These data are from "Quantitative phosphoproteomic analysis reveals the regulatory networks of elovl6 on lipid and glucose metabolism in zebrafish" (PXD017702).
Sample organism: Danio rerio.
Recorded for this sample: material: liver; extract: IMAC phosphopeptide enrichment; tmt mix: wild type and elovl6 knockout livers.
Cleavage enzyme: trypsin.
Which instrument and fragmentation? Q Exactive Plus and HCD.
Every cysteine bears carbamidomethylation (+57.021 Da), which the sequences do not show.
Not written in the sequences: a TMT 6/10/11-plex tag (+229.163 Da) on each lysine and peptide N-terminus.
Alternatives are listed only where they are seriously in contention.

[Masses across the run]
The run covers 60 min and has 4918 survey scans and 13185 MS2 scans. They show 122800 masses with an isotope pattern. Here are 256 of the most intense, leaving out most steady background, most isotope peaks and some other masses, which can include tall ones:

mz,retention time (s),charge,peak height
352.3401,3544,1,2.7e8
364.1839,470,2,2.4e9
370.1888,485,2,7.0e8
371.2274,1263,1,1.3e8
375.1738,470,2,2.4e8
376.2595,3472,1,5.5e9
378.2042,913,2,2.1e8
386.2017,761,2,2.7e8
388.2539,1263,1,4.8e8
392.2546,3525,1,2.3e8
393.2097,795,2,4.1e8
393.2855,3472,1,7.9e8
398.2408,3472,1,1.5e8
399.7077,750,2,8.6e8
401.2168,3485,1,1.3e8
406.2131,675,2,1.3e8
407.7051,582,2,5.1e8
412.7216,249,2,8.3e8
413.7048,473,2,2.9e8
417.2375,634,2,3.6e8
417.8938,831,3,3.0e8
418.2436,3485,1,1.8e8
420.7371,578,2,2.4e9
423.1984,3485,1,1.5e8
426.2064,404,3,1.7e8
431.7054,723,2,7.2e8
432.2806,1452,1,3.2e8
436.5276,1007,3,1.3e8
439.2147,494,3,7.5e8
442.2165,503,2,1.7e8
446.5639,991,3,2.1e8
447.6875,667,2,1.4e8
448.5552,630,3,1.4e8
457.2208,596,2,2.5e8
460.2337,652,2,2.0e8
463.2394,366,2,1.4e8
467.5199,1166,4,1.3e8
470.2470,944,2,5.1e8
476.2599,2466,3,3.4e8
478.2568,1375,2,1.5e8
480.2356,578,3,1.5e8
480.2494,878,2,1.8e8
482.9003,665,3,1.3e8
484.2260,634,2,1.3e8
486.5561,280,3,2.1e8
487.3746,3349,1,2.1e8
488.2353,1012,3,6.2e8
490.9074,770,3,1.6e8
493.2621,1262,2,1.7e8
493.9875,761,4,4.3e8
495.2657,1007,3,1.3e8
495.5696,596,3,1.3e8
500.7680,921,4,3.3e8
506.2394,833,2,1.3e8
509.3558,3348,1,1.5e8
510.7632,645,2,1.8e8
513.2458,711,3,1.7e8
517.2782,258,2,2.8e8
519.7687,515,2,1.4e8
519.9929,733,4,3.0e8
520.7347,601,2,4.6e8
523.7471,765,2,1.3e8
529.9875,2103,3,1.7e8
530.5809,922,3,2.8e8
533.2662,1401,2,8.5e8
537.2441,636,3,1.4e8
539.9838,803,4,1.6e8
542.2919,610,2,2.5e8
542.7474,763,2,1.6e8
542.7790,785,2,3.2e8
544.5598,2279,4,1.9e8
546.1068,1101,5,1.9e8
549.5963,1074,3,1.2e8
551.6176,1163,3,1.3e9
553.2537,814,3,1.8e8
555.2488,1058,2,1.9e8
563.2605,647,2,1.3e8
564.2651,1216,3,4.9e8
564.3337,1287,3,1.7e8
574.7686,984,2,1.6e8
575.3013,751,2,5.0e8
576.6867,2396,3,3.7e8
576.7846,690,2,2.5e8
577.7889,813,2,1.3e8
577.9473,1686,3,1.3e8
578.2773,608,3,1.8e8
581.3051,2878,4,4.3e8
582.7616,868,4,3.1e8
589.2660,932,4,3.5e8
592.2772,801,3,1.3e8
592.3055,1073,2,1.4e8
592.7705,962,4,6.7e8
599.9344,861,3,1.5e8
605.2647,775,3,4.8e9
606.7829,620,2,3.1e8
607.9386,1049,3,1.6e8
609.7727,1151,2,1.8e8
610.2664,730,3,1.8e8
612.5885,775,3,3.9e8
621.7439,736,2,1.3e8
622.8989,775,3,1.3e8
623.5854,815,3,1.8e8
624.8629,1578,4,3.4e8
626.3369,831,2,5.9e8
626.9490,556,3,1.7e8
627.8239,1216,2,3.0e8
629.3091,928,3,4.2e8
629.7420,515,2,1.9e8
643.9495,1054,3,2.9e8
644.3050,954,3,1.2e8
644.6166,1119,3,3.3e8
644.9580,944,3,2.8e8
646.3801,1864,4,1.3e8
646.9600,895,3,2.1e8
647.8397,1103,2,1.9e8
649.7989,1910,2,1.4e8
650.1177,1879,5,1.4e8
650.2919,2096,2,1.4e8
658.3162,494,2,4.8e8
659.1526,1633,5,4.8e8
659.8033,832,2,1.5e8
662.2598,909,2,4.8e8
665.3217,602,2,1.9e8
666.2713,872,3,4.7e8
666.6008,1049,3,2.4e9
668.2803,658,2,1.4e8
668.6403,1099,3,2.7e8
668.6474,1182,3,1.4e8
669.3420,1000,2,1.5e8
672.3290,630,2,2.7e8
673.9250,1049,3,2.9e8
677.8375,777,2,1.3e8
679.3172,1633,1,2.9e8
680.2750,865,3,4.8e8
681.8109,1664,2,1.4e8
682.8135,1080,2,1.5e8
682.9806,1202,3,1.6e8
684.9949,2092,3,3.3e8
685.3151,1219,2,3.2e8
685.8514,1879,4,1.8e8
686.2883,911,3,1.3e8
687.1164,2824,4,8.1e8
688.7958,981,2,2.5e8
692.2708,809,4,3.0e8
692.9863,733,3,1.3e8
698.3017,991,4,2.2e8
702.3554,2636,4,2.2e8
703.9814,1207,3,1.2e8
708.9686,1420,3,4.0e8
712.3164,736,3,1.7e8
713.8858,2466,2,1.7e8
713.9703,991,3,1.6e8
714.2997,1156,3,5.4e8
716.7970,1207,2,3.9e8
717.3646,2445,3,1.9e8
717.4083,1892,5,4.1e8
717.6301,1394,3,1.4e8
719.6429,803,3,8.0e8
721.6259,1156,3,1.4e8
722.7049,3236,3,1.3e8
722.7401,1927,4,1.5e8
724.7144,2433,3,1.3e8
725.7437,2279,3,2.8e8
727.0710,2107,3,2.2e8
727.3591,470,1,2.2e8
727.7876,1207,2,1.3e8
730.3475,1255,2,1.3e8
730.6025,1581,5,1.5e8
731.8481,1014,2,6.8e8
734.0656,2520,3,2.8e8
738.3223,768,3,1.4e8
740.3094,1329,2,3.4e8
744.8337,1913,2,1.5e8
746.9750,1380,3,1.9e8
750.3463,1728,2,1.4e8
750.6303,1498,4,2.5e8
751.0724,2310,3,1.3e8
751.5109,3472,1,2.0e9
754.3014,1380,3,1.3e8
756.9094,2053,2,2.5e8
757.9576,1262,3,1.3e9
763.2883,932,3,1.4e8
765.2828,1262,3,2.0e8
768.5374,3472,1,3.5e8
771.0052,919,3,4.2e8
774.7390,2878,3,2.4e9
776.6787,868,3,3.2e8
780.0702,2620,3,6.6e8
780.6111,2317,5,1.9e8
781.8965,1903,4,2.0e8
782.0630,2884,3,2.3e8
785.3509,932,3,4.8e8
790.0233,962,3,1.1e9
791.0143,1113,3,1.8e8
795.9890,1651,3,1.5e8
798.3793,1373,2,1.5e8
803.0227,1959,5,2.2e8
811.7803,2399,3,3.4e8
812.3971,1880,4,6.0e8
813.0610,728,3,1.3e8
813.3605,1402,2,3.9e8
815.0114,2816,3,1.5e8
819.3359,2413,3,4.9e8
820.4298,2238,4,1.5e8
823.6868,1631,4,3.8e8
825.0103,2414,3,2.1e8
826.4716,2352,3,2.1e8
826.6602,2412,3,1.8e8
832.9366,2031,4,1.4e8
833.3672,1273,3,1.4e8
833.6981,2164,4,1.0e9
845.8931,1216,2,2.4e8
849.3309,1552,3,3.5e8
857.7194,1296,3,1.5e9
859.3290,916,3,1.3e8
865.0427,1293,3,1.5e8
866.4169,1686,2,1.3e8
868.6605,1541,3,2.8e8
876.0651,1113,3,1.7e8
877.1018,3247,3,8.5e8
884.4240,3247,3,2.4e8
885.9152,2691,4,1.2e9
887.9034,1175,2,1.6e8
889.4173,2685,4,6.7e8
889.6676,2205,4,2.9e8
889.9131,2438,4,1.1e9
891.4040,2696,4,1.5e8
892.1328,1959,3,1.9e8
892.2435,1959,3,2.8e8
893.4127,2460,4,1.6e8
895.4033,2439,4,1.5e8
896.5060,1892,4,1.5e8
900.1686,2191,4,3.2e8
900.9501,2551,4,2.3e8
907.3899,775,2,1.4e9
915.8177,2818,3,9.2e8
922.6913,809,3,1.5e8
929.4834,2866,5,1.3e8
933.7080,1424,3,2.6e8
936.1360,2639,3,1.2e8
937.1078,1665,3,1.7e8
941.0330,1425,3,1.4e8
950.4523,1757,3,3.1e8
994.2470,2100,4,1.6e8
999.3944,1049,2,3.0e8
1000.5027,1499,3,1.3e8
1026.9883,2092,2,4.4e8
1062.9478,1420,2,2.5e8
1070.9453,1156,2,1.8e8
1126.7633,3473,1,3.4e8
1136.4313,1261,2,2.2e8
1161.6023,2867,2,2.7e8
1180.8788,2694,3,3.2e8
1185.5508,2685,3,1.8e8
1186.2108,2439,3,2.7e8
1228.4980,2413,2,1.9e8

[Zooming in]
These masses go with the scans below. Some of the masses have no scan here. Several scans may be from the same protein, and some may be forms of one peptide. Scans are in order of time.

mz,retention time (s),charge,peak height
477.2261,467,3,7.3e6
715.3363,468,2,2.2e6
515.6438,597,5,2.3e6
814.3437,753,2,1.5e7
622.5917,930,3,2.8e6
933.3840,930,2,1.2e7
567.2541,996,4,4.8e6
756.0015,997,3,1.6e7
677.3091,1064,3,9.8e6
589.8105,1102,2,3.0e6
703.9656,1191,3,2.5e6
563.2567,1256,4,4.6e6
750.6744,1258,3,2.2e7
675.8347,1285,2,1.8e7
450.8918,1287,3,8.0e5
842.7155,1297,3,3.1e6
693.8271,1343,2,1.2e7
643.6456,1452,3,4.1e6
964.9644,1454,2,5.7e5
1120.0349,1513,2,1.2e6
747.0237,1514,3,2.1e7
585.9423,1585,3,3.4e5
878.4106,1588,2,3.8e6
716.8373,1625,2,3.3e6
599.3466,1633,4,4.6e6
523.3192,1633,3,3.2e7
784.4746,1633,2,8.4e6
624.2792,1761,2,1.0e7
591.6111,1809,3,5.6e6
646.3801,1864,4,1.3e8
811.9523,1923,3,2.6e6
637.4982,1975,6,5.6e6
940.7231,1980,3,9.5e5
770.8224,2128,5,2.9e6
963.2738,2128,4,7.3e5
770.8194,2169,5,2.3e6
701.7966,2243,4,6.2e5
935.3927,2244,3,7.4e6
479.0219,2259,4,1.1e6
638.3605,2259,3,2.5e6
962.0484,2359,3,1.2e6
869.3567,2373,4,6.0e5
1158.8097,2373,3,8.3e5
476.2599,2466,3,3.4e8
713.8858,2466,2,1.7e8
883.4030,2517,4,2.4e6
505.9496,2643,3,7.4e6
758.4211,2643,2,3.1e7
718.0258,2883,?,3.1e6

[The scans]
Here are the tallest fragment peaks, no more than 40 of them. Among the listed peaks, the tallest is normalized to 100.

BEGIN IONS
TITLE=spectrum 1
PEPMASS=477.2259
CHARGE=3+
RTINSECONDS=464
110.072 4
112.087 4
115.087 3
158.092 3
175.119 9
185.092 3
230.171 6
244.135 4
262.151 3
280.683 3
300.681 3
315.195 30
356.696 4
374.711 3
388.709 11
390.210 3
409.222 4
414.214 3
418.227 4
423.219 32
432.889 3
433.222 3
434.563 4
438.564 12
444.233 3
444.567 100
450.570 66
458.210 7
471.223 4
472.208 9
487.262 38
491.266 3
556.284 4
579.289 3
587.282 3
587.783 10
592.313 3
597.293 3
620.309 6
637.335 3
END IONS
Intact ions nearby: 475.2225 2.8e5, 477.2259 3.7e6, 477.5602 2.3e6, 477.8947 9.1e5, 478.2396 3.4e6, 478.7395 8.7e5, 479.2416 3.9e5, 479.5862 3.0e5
Interpretation: SSSERS(+79.97)PGASR [0.99]
Fragment ions:
112.09,imm(R-NH3)
158.09,y1-NH3
175.12,y1
230.17,tag ion
244.14,y5^2+
262.15,y2
356.70,y7-H3PO4^2+
388.71,b5^2+
390.21,y4
423.22,b6-H3PO4^2+
444.57,precursor-H3PO4^3+
471.22,precursor-H2O^3+
472.21,b6^2+
487.26,y5
491.27,b3
556.28,y6-H3PO4
579.29,b10-H3PO4^2+
592.31,a4
620.31,b4

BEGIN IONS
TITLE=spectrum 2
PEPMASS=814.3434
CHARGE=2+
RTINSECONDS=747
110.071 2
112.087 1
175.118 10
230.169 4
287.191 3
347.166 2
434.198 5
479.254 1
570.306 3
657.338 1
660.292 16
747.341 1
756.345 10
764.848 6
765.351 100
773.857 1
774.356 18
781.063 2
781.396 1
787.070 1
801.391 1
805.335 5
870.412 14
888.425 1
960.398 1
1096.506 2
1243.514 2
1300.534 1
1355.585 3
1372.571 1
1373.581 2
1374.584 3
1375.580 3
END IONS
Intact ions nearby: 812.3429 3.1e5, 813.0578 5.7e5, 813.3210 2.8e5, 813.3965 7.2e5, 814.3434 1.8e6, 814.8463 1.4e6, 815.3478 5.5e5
Interpretation: GPGESSGS(+79.97)PESGDR [0.98]
Fragment ions:
112.09,imm(R-NH3)
175.12,y1
230.17,tag ion
287.19,b1
347.17,y3
434.20,y4
570.31,b4
657.34,b5
660.29,y6
765.35,precursor-H3PO4^2+
801.39,b7
805.34,precursor-H2O^2+
870.41,b8-H3PO4
960.40,y10-H3PO4
1096.51,b10-H3PO4
1243.51,y13-H3PO4
1355.59,b13-H3PO4

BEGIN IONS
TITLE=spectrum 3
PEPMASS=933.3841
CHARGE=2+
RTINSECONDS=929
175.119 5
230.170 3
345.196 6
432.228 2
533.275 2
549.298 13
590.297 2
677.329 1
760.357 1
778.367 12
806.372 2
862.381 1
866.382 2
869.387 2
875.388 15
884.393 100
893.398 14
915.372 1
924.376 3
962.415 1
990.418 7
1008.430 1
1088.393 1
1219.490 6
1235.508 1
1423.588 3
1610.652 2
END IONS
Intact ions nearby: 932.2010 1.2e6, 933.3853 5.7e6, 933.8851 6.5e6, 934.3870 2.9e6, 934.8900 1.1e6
Interpretation: DSTGSES(+79.97)DGGDSSSLR [0.99]
Fragment ions:
175.12,y1
230.17,tag ion
345.20,b1
432.23,b2
533.28,b3
549.30,y5
590.30,b4
677.33,b5
760.36,y8-H2O
778.37,y8
806.37,b6
875.39,b7-H3PO4
884.39,precursor-H3PO4^2+
893.40,y9
924.38,precursor-H2O^2+
962.42,y10-H3PO4
990.42,b8-H3PO4
1088.39,b8
1219.49,b11-H3PO4
1235.51,y13-H3PO4
1423.59,y15-H3PO4

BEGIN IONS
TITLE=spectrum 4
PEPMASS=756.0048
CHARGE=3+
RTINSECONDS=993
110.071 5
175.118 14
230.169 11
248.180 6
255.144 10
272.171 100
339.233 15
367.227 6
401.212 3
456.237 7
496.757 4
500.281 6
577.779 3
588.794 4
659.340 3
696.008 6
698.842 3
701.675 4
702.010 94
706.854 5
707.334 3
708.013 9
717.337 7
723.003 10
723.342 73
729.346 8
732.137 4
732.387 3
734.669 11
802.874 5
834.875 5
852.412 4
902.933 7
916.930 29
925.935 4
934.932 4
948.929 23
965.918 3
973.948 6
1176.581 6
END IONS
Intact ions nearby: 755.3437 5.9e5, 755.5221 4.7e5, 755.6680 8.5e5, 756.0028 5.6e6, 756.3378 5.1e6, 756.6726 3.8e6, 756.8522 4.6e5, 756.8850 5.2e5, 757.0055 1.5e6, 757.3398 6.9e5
Interpretation: HM(+15.99)EELEQDREGS(+79.97)VEPR [0.99]
Fragment ions:
110.07,imm(H)
175.12,y1
230.17,tag ion
255.14,y2-NH3
272.17,y2
339.23,a1
367.23,b1
401.21,y3
456.24,y8-H3PO4^2+
500.28,y4
577.78,y10-H3PO4^2+
698.84,y12-H3PO4^2+
707.33,b9^2+
723.34,precursor-H3PO4^3+
734.67,precursor-CH4SO^3+
834.88,b12-H3PO4^2+
948.93,b14-H3PO4^2+

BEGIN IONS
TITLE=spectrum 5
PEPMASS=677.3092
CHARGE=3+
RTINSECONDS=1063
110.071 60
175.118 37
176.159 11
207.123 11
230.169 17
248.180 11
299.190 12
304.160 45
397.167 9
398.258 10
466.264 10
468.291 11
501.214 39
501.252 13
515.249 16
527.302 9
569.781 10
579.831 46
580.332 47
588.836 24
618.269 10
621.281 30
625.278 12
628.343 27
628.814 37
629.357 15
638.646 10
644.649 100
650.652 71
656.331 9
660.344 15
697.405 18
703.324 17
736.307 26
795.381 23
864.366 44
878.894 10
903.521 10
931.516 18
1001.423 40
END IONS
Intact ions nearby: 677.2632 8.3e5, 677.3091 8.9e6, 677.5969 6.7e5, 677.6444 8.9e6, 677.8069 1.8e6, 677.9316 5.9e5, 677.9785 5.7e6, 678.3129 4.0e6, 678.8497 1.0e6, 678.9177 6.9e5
Interpretation: S(+79.97)VELGPHHQDSTEER [0.99]
Fragment ions:
110.07,imm(H)
175.12,y1
230.17,tag ion
304.16,y2
397.17,b1
398.26,b2-H3PO4
466.26,b7-H3PO4^2+
501.21,y8^2+
515.25,b7^2+
527.30,b3-H3PO4
618.27,y10^2+
621.28,y5
625.28,b3
644.65,precursor-H3PO4^3+
656.33,b10-H3PO4^2+
697.41,b5-H3PO4
703.32,y12^2+
736.31,y6
795.38,b5
864.37,y7
931.52,b7-H3PO4
1001.42,y8

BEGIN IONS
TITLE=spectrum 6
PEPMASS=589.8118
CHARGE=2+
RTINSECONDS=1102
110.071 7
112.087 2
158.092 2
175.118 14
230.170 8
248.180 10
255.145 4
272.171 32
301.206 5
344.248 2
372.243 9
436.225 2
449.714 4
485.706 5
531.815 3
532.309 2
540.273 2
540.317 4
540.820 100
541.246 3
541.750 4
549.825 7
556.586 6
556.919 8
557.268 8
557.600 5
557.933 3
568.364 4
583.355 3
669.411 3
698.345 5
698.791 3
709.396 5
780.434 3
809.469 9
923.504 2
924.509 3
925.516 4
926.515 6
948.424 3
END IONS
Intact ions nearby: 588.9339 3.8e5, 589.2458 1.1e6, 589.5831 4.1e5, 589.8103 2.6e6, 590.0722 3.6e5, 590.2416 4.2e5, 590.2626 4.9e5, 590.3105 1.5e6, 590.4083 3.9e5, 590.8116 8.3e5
Interpretation: AAPVTAS(+79.97)PR [0.99]
Fragment ions:
112.09,imm(R-NH3)
158.09,y1-NH3
175.12,y1
230.17,tag ion
255.15,y2-NH3
272.17,y2
301.21,b1
344.25,a2
372.24,b2
540.82,precursor-H3PO4^2+
568.36,b4
669.41,b5
709.40,y7-H3PO4
780.43,y8-H3PO4
809.47,b7-H3PO4

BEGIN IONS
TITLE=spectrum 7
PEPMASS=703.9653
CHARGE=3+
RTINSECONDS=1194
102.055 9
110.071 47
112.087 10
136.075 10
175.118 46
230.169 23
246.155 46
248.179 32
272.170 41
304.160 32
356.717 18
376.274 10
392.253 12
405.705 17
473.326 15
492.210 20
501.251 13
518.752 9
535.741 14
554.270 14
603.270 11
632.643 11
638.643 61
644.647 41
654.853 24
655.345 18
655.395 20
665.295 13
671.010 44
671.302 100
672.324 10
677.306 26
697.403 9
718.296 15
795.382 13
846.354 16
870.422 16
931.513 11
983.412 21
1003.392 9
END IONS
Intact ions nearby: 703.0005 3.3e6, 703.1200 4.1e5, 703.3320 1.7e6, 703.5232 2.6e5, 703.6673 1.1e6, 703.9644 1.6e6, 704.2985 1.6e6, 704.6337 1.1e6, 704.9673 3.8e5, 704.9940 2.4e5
Compared with scan 5, this peptide measures about 79.97 Da heavier. The peaks in common include that scan's b5, y1 and y2.
Interpretation: S(+79.97)VELGPHHQDS(+79.97)TEER [0.70]; else S(+79.97)VELGPHHQDST(+79.97)EER [0.30]
Fragment ions (best match):
102.06,imm(E)
110.07,imm(H)
112.09,imm(R-NH3)
175.12,y1
230.17,tag ion
304.16,y2
492.21,y8-H3PO4^2+
603.27,y5-H3PO4
671.30,precursor-H3PO4^3+
697.40,b5-H3PO4
718.30,y6-H3PO4
795.38,b5
846.35,y7-H3PO4
931.51,b7-H3PO4
983.41,y8-H3PO4

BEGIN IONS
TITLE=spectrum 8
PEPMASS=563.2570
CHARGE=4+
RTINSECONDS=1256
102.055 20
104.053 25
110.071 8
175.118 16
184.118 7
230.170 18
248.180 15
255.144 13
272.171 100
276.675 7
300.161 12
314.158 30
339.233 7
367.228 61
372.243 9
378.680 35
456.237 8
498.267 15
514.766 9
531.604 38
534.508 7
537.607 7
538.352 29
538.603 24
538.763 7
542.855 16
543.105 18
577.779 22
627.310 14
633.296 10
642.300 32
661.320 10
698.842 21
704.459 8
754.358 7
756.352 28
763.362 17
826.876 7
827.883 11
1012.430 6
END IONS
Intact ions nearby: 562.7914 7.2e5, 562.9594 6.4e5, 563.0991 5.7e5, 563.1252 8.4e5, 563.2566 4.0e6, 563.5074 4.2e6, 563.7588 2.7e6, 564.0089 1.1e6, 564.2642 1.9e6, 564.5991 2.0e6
Compared with scan 4, this peptide measures about 15.99 Da lighter. Recurring here: scan 4's b1, y1 and y2.
Interpretation: HMEELEQDREGS(+79.97)VEPR [0.99]
Fragment ions:
102.06,imm(E)
104.05,imm(M)
110.07,imm(H)
175.12,y1
184.12,b1^2+
230.17,tag ion
255.14,y2-NH3
272.17,y2
314.16,b3^2+
339.23,a1
367.23,b1
378.68,b4^2+
456.24,y8-H3PO4^2+
498.27,b2
538.76,precursor-H3PO4^4+
577.78,y10-H3PO4^2+
627.31,b3
642.30,y11-H3PO4^2+
698.84,y12-H3PO4^2+
756.35,b4
763.36,y13-H3PO4^2+
826.88,b12-H3PO4^2+
827.88,y14-H3PO4^2+

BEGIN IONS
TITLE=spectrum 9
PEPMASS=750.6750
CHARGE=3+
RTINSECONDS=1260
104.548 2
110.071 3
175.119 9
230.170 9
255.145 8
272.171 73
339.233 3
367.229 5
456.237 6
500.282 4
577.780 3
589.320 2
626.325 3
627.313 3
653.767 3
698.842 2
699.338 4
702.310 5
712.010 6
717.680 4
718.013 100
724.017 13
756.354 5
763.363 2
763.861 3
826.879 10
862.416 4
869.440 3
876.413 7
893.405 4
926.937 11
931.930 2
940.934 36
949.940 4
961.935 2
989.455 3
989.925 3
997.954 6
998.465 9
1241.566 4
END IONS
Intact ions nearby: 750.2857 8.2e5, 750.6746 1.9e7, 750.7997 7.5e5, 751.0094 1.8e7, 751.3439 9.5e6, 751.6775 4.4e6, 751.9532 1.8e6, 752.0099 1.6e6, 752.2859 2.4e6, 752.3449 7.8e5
The same neutral mass as scan 8, at another charge and at about the same time. The peaks in common include scan 8's b1, b3, b4, y1 and y2.
Interpretation: HMEELEQDREGS(+79.97)VEPR [0.99]
Fragment ions:
110.07,imm(H)
175.12,y1
230.17,tag ion
255.15,y2-NH3
272.17,y2
339.23,a1
367.23,b1
456.24,y8-H3PO4^2+
500.28,y4
577.78,y10-H3PO4^2+
626.33,y6-H3PO4
627.31,b3
698.84,y12-H3PO4^2+
699.34,b9^2+
718.01,precursor-H3PO4^3+
756.35,b4
763.36,y13-H3PO4^2+
763.86,b10^2+
826.88,b12-H3PO4^2+
869.44,b5
876.41,b13-H3PO4^2+
893.41,y15-H3PO4^2+
940.93,b14-H3PO4^2+
989.46,b15-H3PO4^2+
989.93,b14^2+
1241.57,b8

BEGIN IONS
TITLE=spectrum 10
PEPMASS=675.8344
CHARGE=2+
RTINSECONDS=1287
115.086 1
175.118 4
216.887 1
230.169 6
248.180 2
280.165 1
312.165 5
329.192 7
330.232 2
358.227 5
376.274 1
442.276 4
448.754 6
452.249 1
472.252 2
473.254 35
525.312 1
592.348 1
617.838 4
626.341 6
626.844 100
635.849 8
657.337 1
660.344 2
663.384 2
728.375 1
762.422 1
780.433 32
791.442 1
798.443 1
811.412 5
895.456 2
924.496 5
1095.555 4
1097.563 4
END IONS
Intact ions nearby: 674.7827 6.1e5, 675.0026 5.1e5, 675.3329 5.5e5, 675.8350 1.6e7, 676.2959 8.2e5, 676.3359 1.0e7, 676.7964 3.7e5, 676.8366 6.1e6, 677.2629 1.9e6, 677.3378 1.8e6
Interpretation: QDPSAT(+79.97)LPGR [0.99]
Fragment ions:
175.12,y1
230.17,tag ion
312.17,y3-NH3
329.19,y3
330.23,a1
358.23,b1
442.28,y4
473.25,b2
525.31,y5-H3PO4
626.84,precursor-H3PO4^2+
657.34,b4
728.38,b5
780.43,y8-H3PO4
811.41,b6-H3PO4
895.46,y9-H3PO4
924.50,b7-H3PO4

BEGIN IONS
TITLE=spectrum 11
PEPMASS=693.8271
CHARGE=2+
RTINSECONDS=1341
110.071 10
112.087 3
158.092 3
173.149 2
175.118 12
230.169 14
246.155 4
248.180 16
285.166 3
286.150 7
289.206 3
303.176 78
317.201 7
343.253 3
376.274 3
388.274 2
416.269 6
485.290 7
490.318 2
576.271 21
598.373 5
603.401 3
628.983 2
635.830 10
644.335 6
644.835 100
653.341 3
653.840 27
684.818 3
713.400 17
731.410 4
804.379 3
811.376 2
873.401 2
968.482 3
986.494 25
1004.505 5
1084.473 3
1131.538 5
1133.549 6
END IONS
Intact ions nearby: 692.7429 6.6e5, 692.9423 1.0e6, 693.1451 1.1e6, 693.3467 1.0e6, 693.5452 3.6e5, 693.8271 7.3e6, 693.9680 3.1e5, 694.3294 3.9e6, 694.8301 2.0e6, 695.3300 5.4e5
Interpretation: SVS(+79.97)IDTGDQR [0.99]
Fragment ions:
112.09,imm(R-NH3)
158.09,y1-NH3
175.12,y1
230.17,tag ion
285.17,y2-H2O
286.15,y2-NH3
289.21,a1
303.18,y2
317.20,b1
388.27,a2
416.27,b2
485.29,b3-H3PO4
576.27,y5
598.37,b4-H3PO4
644.84,precursor-H3PO4^2+
684.82,precursor-H2O^2+
713.40,b5-H3PO4
804.38,y7
811.38,b5
873.40,y8-H3PO4
986.49,b8-H3PO4
1084.47,b8

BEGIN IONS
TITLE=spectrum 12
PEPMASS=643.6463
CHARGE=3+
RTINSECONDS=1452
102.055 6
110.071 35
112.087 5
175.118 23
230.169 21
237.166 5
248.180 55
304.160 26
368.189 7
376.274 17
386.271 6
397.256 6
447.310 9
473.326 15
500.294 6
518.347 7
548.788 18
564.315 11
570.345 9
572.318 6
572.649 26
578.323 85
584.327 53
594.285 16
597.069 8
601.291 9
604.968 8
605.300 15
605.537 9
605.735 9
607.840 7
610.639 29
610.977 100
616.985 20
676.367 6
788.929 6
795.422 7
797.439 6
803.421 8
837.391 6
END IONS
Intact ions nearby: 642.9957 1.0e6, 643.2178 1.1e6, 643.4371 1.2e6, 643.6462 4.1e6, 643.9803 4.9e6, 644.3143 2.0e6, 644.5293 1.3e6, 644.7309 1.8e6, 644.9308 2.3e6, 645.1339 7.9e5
Interpretation: RS(+79.97)LS(+79.97)PIERPAEER [0.90]
Fragment ions:
102.06,imm(E)
112.09,imm(R-NH3)
175.12,y1
230.17,tag ion
304.16,y2
368.19,b4-H3PO4^2+
386.27,b1
548.79,y9^2+
601.29,y5
610.98,precursor-H3PO4^3+

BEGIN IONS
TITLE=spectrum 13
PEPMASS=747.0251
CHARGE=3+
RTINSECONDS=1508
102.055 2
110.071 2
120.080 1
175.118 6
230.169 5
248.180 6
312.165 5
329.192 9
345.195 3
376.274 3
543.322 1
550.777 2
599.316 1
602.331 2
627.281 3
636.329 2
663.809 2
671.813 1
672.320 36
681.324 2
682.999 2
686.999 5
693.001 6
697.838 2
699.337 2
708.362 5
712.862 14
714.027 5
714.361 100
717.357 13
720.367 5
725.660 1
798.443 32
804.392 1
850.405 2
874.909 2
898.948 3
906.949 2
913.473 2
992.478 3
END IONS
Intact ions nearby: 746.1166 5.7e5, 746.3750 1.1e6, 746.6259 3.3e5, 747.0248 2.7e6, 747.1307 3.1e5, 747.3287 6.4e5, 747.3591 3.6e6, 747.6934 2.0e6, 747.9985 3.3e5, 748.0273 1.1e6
Interpretation: DSGLDSAS(+79.97)RQDPSATLPGR [0.95]
Fragment ions:
175.12,y1
230.17,tag ion
312.17,y3-NH3
329.19,y3
345.20,b1
543.32,y5
550.78,b9-H3PO4^2+
599.32,y11^2+
602.33,b4
672.32,b11-H3PO4^2+
712.86,y14-H3PO4^2+
714.36,precursor-H3PO4^3+
717.36,b5
798.44,y8
804.39,b6
850.41,b15-H3PO4^2+
898.95,y18-H3PO4^2+
906.95,b16-H3PO4^2+
913.47,y9

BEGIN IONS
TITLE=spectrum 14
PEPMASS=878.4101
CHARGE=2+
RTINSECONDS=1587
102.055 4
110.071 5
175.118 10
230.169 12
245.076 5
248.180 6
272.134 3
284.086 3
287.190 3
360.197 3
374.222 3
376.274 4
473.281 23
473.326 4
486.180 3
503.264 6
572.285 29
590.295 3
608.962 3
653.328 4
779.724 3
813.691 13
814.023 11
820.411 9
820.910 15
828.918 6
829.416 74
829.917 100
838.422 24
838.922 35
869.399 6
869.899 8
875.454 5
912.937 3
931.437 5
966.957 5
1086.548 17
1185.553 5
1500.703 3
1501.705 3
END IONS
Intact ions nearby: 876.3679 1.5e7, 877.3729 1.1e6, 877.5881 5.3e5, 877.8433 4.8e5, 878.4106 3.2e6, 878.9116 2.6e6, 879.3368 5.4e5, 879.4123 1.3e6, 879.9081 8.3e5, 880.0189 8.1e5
Interpretation: GSES(+79.97)PNSSLDLANR [0.99]
Fragment ions:
102.06,imm(E)
175.12,y1
230.17,tag ion
272.13,y2-NH3
287.19,b1
360.20,y3
374.22,b2
473.28,y4
503.26,b3
572.29,b4-H3PO4
829.42,precursor-H3PO4^2+
829.92,precursor-H3PO4^2+ M+1
869.40,precursor-H2O^2+
869.90,precursor-NH3^2+
875.45,y8
1086.55,y10
1185.55,b10-H3PO4

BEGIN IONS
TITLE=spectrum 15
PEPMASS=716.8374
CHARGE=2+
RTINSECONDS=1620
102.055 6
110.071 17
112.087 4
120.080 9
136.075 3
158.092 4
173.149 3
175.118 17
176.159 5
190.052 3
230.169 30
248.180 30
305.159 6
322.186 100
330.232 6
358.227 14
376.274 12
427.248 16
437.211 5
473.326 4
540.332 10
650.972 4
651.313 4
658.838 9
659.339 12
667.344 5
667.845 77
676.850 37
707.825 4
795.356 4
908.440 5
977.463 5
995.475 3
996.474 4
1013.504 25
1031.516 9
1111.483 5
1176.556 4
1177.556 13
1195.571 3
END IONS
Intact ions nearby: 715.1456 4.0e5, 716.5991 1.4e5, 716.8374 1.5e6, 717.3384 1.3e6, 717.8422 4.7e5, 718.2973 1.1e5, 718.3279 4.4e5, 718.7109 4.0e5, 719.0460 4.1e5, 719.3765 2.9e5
Interpretation: QS(+79.97)ITQEDFR [0.99]
Fragment ions:
102.06,imm(E)
112.09,imm(R-NH3)
120.08,imm(F)
158.09,y1-NH3
175.12,y1
230.17,tag ion
305.16,y2-NH3
322.19,y2
330.23,a1
358.23,b1
427.25,b2-H3PO4
437.21,y3
540.33,b3-H3PO4
667.85,precursor-H3PO4^2+
707.83,precursor-H2O^2+
795.36,y6
908.44,y7
977.46,y8-H3PO4
1013.50,b7-H3PO4
1111.48,b7

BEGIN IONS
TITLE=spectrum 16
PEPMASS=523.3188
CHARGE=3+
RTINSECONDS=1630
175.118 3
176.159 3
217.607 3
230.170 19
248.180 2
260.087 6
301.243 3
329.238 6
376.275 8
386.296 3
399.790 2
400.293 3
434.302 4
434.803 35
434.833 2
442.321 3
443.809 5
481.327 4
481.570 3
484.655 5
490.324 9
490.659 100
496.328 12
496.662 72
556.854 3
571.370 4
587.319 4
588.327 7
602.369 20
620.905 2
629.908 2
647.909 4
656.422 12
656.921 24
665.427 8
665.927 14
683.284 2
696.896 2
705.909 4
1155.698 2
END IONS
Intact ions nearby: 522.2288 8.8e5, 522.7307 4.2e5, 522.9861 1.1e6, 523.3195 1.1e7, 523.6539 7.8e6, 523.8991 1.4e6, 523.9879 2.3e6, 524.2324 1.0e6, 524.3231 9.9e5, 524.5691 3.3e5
Interpretation: VLKS(+79.97)PEK [0.98]
Fragment ions:
230.17,tag ion
301.24,a1
329.24,b1
376.28,y1
400.29,b3^2+
434.80,b4-H3PO4^2+
442.32,b2
490.66,precursor-H3PO4^3+
571.37,y6-H3PO4^2+
588.33,b6-NH3^2+
602.37,y3

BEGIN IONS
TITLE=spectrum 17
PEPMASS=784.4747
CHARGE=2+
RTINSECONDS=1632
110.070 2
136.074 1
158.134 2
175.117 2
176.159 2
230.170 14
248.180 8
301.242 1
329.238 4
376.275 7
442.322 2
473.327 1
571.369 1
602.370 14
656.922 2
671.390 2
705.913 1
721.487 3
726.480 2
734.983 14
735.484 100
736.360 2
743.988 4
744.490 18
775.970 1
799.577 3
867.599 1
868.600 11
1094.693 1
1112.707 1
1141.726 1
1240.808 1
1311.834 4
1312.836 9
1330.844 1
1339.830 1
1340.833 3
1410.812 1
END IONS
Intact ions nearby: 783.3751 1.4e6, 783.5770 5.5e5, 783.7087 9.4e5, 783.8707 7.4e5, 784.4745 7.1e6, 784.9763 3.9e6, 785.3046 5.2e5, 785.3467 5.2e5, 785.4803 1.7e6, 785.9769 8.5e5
Same neutral mass as scan 16, in a different charge state and at about the same time. The peaks in common include that scan's b1, b2, y1 and y3.
Interpretation: VLKS(+79.97)PEK [0.99]
Fragment ions:
230.17,tag ion
301.24,a1
329.24,b1
376.28,y1
442.32,b2
571.37,y6-H3PO4^2+
602.37,y3
671.39,y4-H3PO4
735.48,precursor-H3PO4^2+
799.58,b3
868.60,b4-H3PO4
1094.69,b6-H3PO4
1141.73,y6-H3PO4

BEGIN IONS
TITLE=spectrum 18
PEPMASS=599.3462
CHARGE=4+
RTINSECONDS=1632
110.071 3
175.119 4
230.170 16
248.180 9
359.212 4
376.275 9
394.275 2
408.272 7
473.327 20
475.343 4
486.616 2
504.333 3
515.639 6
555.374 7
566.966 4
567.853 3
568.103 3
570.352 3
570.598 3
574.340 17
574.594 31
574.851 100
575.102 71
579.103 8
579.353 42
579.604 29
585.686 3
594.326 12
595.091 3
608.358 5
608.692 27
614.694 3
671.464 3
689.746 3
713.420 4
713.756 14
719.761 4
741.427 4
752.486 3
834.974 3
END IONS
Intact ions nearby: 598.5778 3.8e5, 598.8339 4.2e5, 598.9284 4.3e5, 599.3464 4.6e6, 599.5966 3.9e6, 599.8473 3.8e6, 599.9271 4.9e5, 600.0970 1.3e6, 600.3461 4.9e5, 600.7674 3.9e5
Interpretation: EVKPCDKPIS(+79.97)PK [0.99]
Fragment ions:
230.17,tag ion
359.21,b1
376.28,y1
408.27,b3^2+
473.33,y2
515.64,b7^3+
555.37,y6-H3PO4^2+
574.85,precursor-H3PO4^4+
575.10,precursor-H3PO4^4+ M+1
585.69,b9^3+
594.33,b6^2+
595.09,precursor-NH3^4+
741.43,y9-H3PO4^2+
752.49,y5-H3PO4

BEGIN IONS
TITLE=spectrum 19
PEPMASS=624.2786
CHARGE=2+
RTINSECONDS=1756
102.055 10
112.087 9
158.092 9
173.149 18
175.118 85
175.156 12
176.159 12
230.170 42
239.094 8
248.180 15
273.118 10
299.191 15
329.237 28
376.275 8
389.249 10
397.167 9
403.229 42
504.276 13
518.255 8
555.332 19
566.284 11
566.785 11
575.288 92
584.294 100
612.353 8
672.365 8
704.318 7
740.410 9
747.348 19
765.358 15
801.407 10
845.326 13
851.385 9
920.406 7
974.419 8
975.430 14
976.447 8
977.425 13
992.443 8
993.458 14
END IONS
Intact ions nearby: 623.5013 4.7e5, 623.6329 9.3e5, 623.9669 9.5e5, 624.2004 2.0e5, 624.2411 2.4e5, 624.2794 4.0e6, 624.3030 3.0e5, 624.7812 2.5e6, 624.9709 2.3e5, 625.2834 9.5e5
Interpretation: S(+79.97)FGEDLDR [0.99]
Fragment ions:
102.06,imm(E)
112.09,imm(R-NH3)
158.09,y1-NH3
175.12,y1
230.17,tag ion
273.12,y2-NH3
397.17,b1
403.23,y3
518.26,y4
575.29,precursor-H3PO4^2+
704.32,y6
747.35,b5-H3PO4
845.33,b5
851.39,y7

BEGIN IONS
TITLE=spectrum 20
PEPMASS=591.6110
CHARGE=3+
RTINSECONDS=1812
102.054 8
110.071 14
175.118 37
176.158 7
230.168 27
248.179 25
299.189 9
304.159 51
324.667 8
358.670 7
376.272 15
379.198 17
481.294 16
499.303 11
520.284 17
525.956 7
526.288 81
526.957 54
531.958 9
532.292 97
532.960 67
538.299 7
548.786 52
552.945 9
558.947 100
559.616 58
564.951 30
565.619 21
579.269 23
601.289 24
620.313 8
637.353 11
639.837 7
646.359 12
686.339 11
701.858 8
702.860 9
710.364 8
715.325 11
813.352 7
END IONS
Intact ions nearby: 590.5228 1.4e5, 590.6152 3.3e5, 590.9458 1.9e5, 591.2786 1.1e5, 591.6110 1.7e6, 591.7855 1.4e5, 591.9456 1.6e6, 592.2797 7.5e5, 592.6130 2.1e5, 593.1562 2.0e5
Compared with scan 12, this peptide measures about 156.11 Da lighter. The peaks in common include scan 12's y1, y2, y5 and y9^2+.
Interpretation: S(+79.97)LS(+79.97)PIERPAEER [0.99]
Fragment ions:
102.05,imm(E)
175.12,y1
230.17,tag ion
304.16,y2
379.20,y6^2+
548.79,y9^2+
558.95,precursor-H3PO4^3+
579.27,b3-H3PO4
601.29,y5
639.84,y11-H3PO4^2+
686.34,b10-H3PO4^2+

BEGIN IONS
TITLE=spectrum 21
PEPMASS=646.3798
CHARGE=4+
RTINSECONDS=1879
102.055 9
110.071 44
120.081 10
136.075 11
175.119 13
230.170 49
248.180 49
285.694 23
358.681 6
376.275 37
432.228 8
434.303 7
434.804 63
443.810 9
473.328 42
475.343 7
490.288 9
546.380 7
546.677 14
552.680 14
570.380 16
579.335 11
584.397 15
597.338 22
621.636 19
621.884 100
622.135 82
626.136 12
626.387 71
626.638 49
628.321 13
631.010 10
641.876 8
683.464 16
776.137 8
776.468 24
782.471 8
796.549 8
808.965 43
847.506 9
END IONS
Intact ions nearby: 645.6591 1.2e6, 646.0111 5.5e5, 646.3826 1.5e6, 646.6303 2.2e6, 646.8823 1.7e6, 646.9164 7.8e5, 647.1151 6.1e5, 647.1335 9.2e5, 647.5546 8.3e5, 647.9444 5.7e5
Interpretation: VLKS(+79.97)PEKADETAAVK [0.70]
Fragment ions:
102.06,imm(E)
230.17,tag ion
376.28,y1
434.80,b4-H3PO4^2+
475.34,y2
546.38,y3
579.34,b9^3+
621.88,precursor-H3PO4^4+
622.14,precursor-H3PO4^4+ M+1
641.88,precursor-H2O^4+
808.97,y11^2+
847.51,y6

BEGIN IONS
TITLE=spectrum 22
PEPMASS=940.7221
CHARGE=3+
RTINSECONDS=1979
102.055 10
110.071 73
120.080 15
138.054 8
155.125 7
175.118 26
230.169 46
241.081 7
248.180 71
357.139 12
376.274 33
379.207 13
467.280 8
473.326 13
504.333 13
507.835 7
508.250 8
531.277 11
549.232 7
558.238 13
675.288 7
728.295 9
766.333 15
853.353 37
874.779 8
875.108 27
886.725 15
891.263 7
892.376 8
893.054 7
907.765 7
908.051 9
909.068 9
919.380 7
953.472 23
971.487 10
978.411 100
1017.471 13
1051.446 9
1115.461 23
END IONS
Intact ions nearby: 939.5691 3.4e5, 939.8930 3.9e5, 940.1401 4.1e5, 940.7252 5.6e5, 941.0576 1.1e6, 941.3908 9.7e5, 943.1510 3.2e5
Interpretation: M(+15.99)AT(+79.97)IEEDPSGDSFHPDEEEGFR [0.90]
Fragment ions:
102.06,imm(E)
110.07,imm(H)
120.08,imm(F)
175.12,y1
230.17,tag ion
357.14,DPSG internal
379.21,y3
508.25,y4
531.28,b3-H3PO4
549.23,y9-H2O^2+
558.24,y9^2+
675.29,y11^2+
766.33,y6
853.35,y15^2+
908.05,precursor-H3PO4^3+
919.38,precursor-CH4SO^3+
978.41,y8
1017.47,b7-H3PO4
1051.45,b7-CH4SO

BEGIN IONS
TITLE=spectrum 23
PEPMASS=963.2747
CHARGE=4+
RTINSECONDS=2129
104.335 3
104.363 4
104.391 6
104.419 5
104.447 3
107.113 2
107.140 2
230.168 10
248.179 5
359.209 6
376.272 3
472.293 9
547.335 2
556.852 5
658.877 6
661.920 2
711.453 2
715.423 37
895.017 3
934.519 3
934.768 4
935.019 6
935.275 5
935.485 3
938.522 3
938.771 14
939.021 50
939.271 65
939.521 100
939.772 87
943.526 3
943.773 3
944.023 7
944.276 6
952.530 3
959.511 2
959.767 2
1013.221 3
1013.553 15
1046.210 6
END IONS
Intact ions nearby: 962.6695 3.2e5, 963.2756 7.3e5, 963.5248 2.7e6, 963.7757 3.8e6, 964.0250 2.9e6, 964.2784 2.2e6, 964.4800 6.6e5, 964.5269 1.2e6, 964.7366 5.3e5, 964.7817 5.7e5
Interpretation: EIPVSKPLVES(+79.97)NDDKDKEDPAGGGK [0.99]
Fragment ions:
230.17,tag ion
359.21,b1
376.27,y1
472.29,b2
547.34,y4
556.85,b6^2+
658.88,y9^2+
661.92,b8^2+
711.45,b9^2+
715.42,y6
895.02,y11^2+
938.77,precursor-H3PO4^4+
939.02,precursor-H3PO4^4+ M+1
939.27,precursor-H3PO4^4+ M+2
939.52,precursor-H3PO4^4+ M+3
943.53,y12-H2O^2+
944.02,y12-NH3^2+
952.53,y12^2+

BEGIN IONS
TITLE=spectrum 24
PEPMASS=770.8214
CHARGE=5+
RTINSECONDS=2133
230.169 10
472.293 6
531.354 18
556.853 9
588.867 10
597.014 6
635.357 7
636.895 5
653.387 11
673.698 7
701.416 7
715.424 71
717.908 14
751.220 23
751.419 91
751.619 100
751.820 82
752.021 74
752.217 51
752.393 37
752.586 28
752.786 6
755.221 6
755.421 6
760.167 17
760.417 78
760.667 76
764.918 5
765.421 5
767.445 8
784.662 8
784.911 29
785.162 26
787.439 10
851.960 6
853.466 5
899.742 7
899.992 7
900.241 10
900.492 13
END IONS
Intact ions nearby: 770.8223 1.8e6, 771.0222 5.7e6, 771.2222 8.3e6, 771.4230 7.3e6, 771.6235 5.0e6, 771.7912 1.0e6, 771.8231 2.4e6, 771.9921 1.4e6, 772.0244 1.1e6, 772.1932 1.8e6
The same neutral mass as scan 23, at another charge and at about the same time. Shared peaks include that scan's b2, b6^2+ and y6.
Interpretation: EIPVSKPLVES(+79.97)NDDKDKEDPAGGGK [0.60]; else EIPVS(+79.97)KPLVESNDDKDKEDPAGGGK [0.30]
Fragment ions (best match):
230.17,tag ion
472.29,b2
556.85,b6^2+
597.01,y11^3+
635.36,y12^3+
673.70,y13^3+
715.42,y6
751.22,precursor-H3PO4^5+
751.42,precursor-H3PO4^5+ M+1
751.62,precursor-H3PO4^5+ M+2
751.82,precursor-H3PO4^5+ M+3

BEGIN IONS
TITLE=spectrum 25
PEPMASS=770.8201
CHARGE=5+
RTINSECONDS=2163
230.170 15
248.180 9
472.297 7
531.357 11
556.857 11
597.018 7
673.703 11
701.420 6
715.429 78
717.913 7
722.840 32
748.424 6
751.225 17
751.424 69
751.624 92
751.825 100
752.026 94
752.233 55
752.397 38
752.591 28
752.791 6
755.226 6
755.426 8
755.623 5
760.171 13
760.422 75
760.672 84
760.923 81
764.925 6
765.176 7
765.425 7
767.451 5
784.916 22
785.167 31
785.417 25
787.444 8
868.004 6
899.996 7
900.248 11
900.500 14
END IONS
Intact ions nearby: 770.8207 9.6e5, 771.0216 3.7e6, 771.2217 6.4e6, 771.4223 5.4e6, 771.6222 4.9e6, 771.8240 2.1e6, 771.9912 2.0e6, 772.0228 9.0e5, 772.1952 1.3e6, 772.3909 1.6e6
Interpretation: EIPVSKPLVES(+79.97)NDDKDKEDPAGGGK [0.35]; else EIPVS(+79.97)KPLVESNDDKDKEDPAGGGK [0.20]
Fragment ions (best match):
230.17,tag ion
472.30,b2
556.86,b6^2+
597.02,y11^3+
673.70,y13^3+
715.43,y6
751.23,precursor-H3PO4^5+
751.42,precursor-H3PO4^5+ M+1
751.62,precursor-H3PO4^5+ M+2
751.83,precursor-H3PO4^5+ M+3

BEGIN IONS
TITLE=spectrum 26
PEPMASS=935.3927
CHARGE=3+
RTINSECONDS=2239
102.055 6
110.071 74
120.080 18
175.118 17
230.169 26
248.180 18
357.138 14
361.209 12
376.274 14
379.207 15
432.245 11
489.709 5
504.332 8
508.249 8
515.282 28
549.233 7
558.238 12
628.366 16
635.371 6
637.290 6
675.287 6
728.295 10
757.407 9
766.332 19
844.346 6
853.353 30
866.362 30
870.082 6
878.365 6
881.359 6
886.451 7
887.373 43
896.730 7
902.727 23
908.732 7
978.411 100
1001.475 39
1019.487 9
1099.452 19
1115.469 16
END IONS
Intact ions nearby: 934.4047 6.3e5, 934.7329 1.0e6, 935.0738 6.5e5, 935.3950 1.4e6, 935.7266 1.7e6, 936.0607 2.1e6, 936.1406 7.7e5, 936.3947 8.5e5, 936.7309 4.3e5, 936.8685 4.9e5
Compared with scan 22, the neutral mass is about 15.99 Da lighter. Recurring here: scan 22's y1, y3, y4, y6, y8, y9^2+, y11^2+ and y15^2+.
Interpretation: MAT(+79.97)IEEDPSGDSFHPDEEEGFR [0.99]
Fragment ions:
102.06,imm(E)
110.07,imm(H)
120.08,imm(F)
175.12,y1
230.17,tag ion
357.14,DPSG internal
361.21,b1
379.21,y3
432.25,b2
489.71,y8^2+
508.25,y4
515.28,b3-H3PO4
549.23,y9-H2O^2+
558.24,y9^2+
628.37,b4-H3PO4
637.29,y5
675.29,y11^2+
757.41,b5-H3PO4
766.33,y6
844.35,y15-H2O^2+
853.35,y15^2+
881.36,y7
886.45,b6-H3PO4
902.73,precursor-H3PO4^3+
978.41,y8
1001.48,b7-H3PO4
1099.45,b7
1115.47,y9

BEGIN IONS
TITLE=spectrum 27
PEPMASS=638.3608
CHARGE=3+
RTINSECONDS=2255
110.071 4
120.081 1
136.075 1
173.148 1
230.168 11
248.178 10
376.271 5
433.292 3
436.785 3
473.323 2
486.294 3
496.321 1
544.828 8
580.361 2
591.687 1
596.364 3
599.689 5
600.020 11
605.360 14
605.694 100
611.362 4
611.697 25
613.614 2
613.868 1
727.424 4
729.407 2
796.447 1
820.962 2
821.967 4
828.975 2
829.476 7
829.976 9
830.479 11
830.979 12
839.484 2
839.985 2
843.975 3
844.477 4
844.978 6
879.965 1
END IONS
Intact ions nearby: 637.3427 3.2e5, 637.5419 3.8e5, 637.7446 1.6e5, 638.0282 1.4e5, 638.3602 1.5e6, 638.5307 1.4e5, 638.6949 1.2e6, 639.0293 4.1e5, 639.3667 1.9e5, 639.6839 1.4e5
Interpretation: EKRFS(+79.97)FFGK [0.95]
Fragment ions:
120.08,imm(F)
230.17,tag ion
376.27,y1
433.29,y2
436.79,b3^2+
544.83,b5-H3PO4^2+
580.36,y3
605.69,precursor-H3PO4^3+
727.42,y4
796.45,y5-H3PO4

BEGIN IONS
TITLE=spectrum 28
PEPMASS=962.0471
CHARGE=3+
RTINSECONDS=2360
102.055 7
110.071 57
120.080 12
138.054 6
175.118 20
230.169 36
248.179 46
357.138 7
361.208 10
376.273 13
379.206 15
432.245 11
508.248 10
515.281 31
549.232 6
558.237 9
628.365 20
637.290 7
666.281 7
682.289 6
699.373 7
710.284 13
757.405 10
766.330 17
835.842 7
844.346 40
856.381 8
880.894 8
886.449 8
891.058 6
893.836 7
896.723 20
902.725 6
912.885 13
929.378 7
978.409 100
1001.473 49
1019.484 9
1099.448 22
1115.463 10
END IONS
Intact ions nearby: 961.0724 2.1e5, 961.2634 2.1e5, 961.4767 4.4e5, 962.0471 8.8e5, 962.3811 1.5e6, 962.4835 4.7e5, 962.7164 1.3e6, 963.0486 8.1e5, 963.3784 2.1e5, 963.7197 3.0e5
Against scan 26, the neutral mass is about 79.96 Da heavier. Recurring here: scan 26's y1, y3, y4, y5, y6, y8, y9 and y9^2+.
Interpretation: MAT(+79.97)IEEDPSGDS(+79.97)FHPDEEEGFR [0.90]; else MAT(+79.97)IEEDPS(+79.97)GDSFHPDEEEGFR [0.10]
Fragment ions (best match):
102.06,imm(E)
110.07,imm(H)
120.08,imm(F)
175.12,y1
230.17,tag ion
357.14,DPSG internal
361.21,b1
379.21,y3
432.25,b2
508.25,y4
515.28,b3-H3PO4
549.23,y9-H2O^2+
558.24,y9^2+
628.37,b4-H3PO4
637.29,y5
666.28,y11-H3PO4^2+
757.41,b5-H3PO4
766.33,y6
844.35,y15-H3PO4^2+
886.45,b6-H3PO4
929.38,precursor-H3PO4^3+
978.41,y8
1001.47,b7-H3PO4
1099.45,b7
1115.46,y9

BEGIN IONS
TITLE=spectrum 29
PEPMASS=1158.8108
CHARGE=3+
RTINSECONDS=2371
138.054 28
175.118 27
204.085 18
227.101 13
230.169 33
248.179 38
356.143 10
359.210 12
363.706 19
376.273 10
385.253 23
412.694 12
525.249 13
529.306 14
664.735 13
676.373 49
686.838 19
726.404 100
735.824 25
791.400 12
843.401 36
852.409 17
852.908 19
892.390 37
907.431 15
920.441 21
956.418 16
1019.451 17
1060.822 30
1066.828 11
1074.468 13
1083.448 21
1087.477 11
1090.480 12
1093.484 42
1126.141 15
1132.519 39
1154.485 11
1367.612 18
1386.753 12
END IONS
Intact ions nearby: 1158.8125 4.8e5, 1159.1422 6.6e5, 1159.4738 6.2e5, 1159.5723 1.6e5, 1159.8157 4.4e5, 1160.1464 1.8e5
Interpretation: EGART(+79.97)PQGSYNPTDQPS(+79.97)S(+79.97)PDEDFGSPLR [0.85]
Fragment ions:
175.12,y1
230.17,tag ion
359.21,b1
363.71,b5-H3PO4^2+
385.25,y3
412.69,b5^2+
525.25,b7^2+
529.31,y5
676.37,y6
686.84,b11-H3PO4^2+
726.40,b5-H3PO4
735.82,b11^2+
791.40,y7
843.40,b14-H3PO4^2+
892.39,b14^2+
907.43,b15-H3PO4^2+
920.44,y8
956.42,b15^2+
1126.14,precursor-H3PO4^3+
1132.52,y10

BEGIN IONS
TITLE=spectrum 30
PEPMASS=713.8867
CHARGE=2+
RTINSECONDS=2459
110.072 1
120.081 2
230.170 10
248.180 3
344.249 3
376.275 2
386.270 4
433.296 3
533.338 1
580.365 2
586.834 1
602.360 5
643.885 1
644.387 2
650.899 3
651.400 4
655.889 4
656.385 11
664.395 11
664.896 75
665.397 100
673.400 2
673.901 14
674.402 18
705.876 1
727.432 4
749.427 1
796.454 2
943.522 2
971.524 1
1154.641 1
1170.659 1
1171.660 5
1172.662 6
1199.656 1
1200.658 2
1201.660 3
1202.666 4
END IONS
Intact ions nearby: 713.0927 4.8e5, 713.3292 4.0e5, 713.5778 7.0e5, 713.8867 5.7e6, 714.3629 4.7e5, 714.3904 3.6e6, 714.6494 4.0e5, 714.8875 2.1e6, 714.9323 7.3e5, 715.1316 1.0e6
Against scan 27, this peptide measures about 486.30 Da lighter. Shared peaks include that scan's y1, y2, y3 and y4.
Interpretation: RFS(+79.97)FFGK [0.99]
Fragment ions:
120.08,imm(F)
230.17,tag ion
376.28,y1
386.27,b1
433.30,y2
533.34,b2
580.37,y3
602.36,b3-H3PO4
664.90,precursor-H3PO4^2+
665.40,precursor-H3PO4^2+ M+1
727.43,y4
749.43,b4-H3PO4
796.45,y5-H3PO4
943.52,y6-H3PO4

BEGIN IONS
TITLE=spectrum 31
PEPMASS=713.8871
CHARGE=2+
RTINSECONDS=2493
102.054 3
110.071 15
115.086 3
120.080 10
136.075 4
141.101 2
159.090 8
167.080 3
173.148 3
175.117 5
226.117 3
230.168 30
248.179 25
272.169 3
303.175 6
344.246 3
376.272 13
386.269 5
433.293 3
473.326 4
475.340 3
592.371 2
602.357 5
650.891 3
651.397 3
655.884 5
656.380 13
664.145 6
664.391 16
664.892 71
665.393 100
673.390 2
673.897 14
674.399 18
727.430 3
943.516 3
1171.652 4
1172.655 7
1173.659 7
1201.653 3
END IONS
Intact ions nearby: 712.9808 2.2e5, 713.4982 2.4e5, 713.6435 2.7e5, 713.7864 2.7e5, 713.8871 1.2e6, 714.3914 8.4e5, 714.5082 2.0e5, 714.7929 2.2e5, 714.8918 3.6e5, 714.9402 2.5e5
The same precursor as scan 30. Shared peaks include scan 30's b1, y1, y2 and y4.
Interpretation: RFS(+79.97)FFGK [0.98]
Fragment ions:
120.08,imm(F)
230.17,tag ion
376.27,y1
386.27,b1
433.29,y2
602.36,b3-H3PO4
664.89,precursor-H3PO4^2+
665.39,precursor-H3PO4^2+ M+1
727.43,y4
943.52,y6-H3PO4

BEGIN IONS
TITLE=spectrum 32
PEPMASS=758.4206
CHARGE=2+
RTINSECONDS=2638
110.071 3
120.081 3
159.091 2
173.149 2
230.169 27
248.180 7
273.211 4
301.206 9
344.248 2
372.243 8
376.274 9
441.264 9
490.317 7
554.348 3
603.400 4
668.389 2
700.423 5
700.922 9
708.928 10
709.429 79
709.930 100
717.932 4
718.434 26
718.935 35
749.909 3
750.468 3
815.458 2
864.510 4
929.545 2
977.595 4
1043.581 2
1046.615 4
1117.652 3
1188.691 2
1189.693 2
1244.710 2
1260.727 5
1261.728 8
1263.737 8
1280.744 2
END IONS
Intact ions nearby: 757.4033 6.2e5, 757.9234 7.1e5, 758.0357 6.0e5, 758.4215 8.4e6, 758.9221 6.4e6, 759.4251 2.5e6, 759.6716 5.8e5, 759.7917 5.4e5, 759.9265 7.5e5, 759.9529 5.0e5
Interpretation: AAS(+79.97)LNFLNK [0.99]
Fragment ions:
120.08,imm(F)
230.17,tag ion
273.21,a1
301.21,b1
344.25,a2
372.24,b2
376.27,y1
441.26,b3-H3PO4
490.32,y2
554.35,b4-H3PO4
603.40,y3
668.39,b5-H3PO4
709.43,precursor-H3PO4^2+
709.93,precursor-H3PO4^2+ M+1
749.91,precursor-NH3^2+
750.47,y4
815.46,b6-H3PO4
864.51,y5
977.60,y6
1046.62,y7-H3PO4
1117.65,y8-H3PO4

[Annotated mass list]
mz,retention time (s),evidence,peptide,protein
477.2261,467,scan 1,SSSERS(+79.97)PGASR,sptbn2
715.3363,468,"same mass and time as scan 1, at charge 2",SSSERS(+79.97)PGASR,sptbn2
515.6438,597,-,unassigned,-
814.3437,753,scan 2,GPGESSGS(+79.97)PESGDR,mtdha
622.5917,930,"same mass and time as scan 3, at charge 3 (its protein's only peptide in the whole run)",DSTGSES(+79.97)DGGDSSSLR,sh3kbp1 (rests on one peptide)
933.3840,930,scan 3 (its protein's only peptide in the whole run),DSTGSES(+79.97)DGGDSSSLR,sh3kbp1 (rests on one peptide)
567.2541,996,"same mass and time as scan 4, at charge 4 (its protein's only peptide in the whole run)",HM(+15.99)EELEQDREGS(+79.97)VEPR,golga3 (rests on one peptide)
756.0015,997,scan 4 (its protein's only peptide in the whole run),HM(+15.99)EELEQDREGS(+79.97)VEPR,golga3 (rests on one peptide)
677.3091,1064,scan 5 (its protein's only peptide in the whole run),S(+79.97)VELGPHHQDSTEER,kalrnb (rests on one peptide)
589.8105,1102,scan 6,AAPVTAS(+79.97)PR,mtdha
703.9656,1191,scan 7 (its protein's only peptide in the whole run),S(+79.97)VELGPHHQDS(+79.97)TEER (site uncertain),kalrnb (rests on one peptide)
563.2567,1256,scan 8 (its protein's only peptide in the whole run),HMEELEQDREGS(+79.97)VEPR,golga3 (rests on one peptide)
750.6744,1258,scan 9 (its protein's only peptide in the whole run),HMEELEQDREGS(+79.97)VEPR,golga3 (rests on one peptide)
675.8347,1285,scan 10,QDPSAT(+79.97)LPGR,sptbn2
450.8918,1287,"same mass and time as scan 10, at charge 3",QDPSAT(+79.97)LPGR,sptbn2
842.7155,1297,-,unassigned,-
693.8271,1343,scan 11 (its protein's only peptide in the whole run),SVS(+79.97)IDTGDQR,bcl9l (rests on one peptide)
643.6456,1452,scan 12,RS(+79.97)LS(+79.97)PIERPAEER,rbm15b
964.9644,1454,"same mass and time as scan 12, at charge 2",RS(+79.97)LS(+79.97)PIERPAEER,rbm15b
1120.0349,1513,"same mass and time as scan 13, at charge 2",DSGLDSAS(+79.97)RQDPSATLPGR,sptbn2
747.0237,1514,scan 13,DSGLDSAS(+79.97)RQDPSATLPGR,sptbn2
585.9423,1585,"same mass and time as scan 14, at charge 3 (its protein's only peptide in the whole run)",GSES(+79.97)PNSSLDLANR,cnksr3 (rests on one peptide)
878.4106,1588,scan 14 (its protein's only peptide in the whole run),GSES(+79.97)PNSSLDLANR,cnksr3 (rests on one peptide)
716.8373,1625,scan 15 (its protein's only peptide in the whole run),QS(+79.97)ITQEDFR,nlrc3l (rests on one peptide)
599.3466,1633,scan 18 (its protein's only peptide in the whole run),EVKPCDKPIS(+79.97)PK,arhgef6 (rests on one peptide)
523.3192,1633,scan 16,VLKS(+79.97)PEK,si:ch211-103n10.5
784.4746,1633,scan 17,VLKS(+79.97)PEK,si:ch211-103n10.5
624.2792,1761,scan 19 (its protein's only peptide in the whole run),S(+79.97)FGEDLDR,arhgef17 (rests on one peptide)
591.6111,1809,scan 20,S(+79.97)LS(+79.97)PIERPAEER,rbm15b
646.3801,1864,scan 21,VLKS(+79.97)PEKADETAAVK (uncertain),"si:ch211-103n10.5, if the peptide is right"
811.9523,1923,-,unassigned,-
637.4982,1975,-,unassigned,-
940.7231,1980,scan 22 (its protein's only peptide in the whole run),M(+15.99)AT(+79.97)IEEDPSGDSFHPDEEEGFR,adam17a (rests on one peptide)
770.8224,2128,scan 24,EIPVSKPLVES(+79.97)NDDKDKEDPAGGGK (site uncertain),mtdha
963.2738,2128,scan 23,EIPVSKPLVES(+79.97)NDDKDKEDPAGGGK,mtdha
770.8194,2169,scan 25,EIPVSKPLVES(+79.97)NDDKDKEDPAGGGK (only a guess),"mtdha, if the peptide is right"
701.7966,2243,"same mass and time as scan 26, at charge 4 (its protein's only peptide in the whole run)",MAT(+79.97)IEEDPSGDSFHPDEEEGFR,adam17a (rests on one peptide)
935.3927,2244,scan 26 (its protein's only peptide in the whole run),MAT(+79.97)IEEDPSGDSFHPDEEEGFR,adam17a (rests on one peptide)
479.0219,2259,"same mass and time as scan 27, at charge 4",EKRFS(+79.97)FFGK,sptbn2
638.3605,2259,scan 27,EKRFS(+79.97)FFGK,sptbn2
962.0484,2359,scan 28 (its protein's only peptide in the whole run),MAT(+79.97)IEEDPSGDS(+79.97)FHPDEEEGFR (site uncertain),adam17a (rests on one peptide)
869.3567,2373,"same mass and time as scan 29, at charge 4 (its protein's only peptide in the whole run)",EGART(+79.97)PQGSYNPTDQPS(+79.97)S(+79.97)PDEDFGSPLR,cgn (rests on one peptide)
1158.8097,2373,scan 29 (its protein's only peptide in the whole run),EGART(+79.97)PQGSYNPTDQPS(+79.97)S(+79.97)PDEDFGSPLR,cgn (rests on one peptide)
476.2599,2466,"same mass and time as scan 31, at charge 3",RFS(+79.97)FFGK,sptbn2
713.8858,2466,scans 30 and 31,RFS(+79.97)FFGK,sptbn2
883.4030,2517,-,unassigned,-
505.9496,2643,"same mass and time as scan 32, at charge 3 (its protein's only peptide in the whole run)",AAS(+79.97)LNFLNK,klc1b (rests on one peptide)
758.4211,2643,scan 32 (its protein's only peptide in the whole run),AAS(+79.97)LNFLNK,klc1b (rests on one peptide)
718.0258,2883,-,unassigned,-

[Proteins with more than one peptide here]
- Scans 1, 10, 13, 27, 30 and 31: 5 peptides of Spectrin beta chain (sptbn2, A0AB32TRJ9). These scans cover residues 2209-2227, 2344-2354 and 2388-2396 of its 2398 residues.
- Scans 2, 6, 23 and 24: 3 peptides of Metadherin a (mtdha, A0A2R8QJH1). These scans cover residues 75-83, 246-259 and 440-464 of its 543 residues. Scan 25 may belong here too.
- Scans 12 and 20: 2 peptides of RNA-binding protein 15B (rbm15b, A0AB13AAM6). These scans cover residues 539-551 of its 815 residues.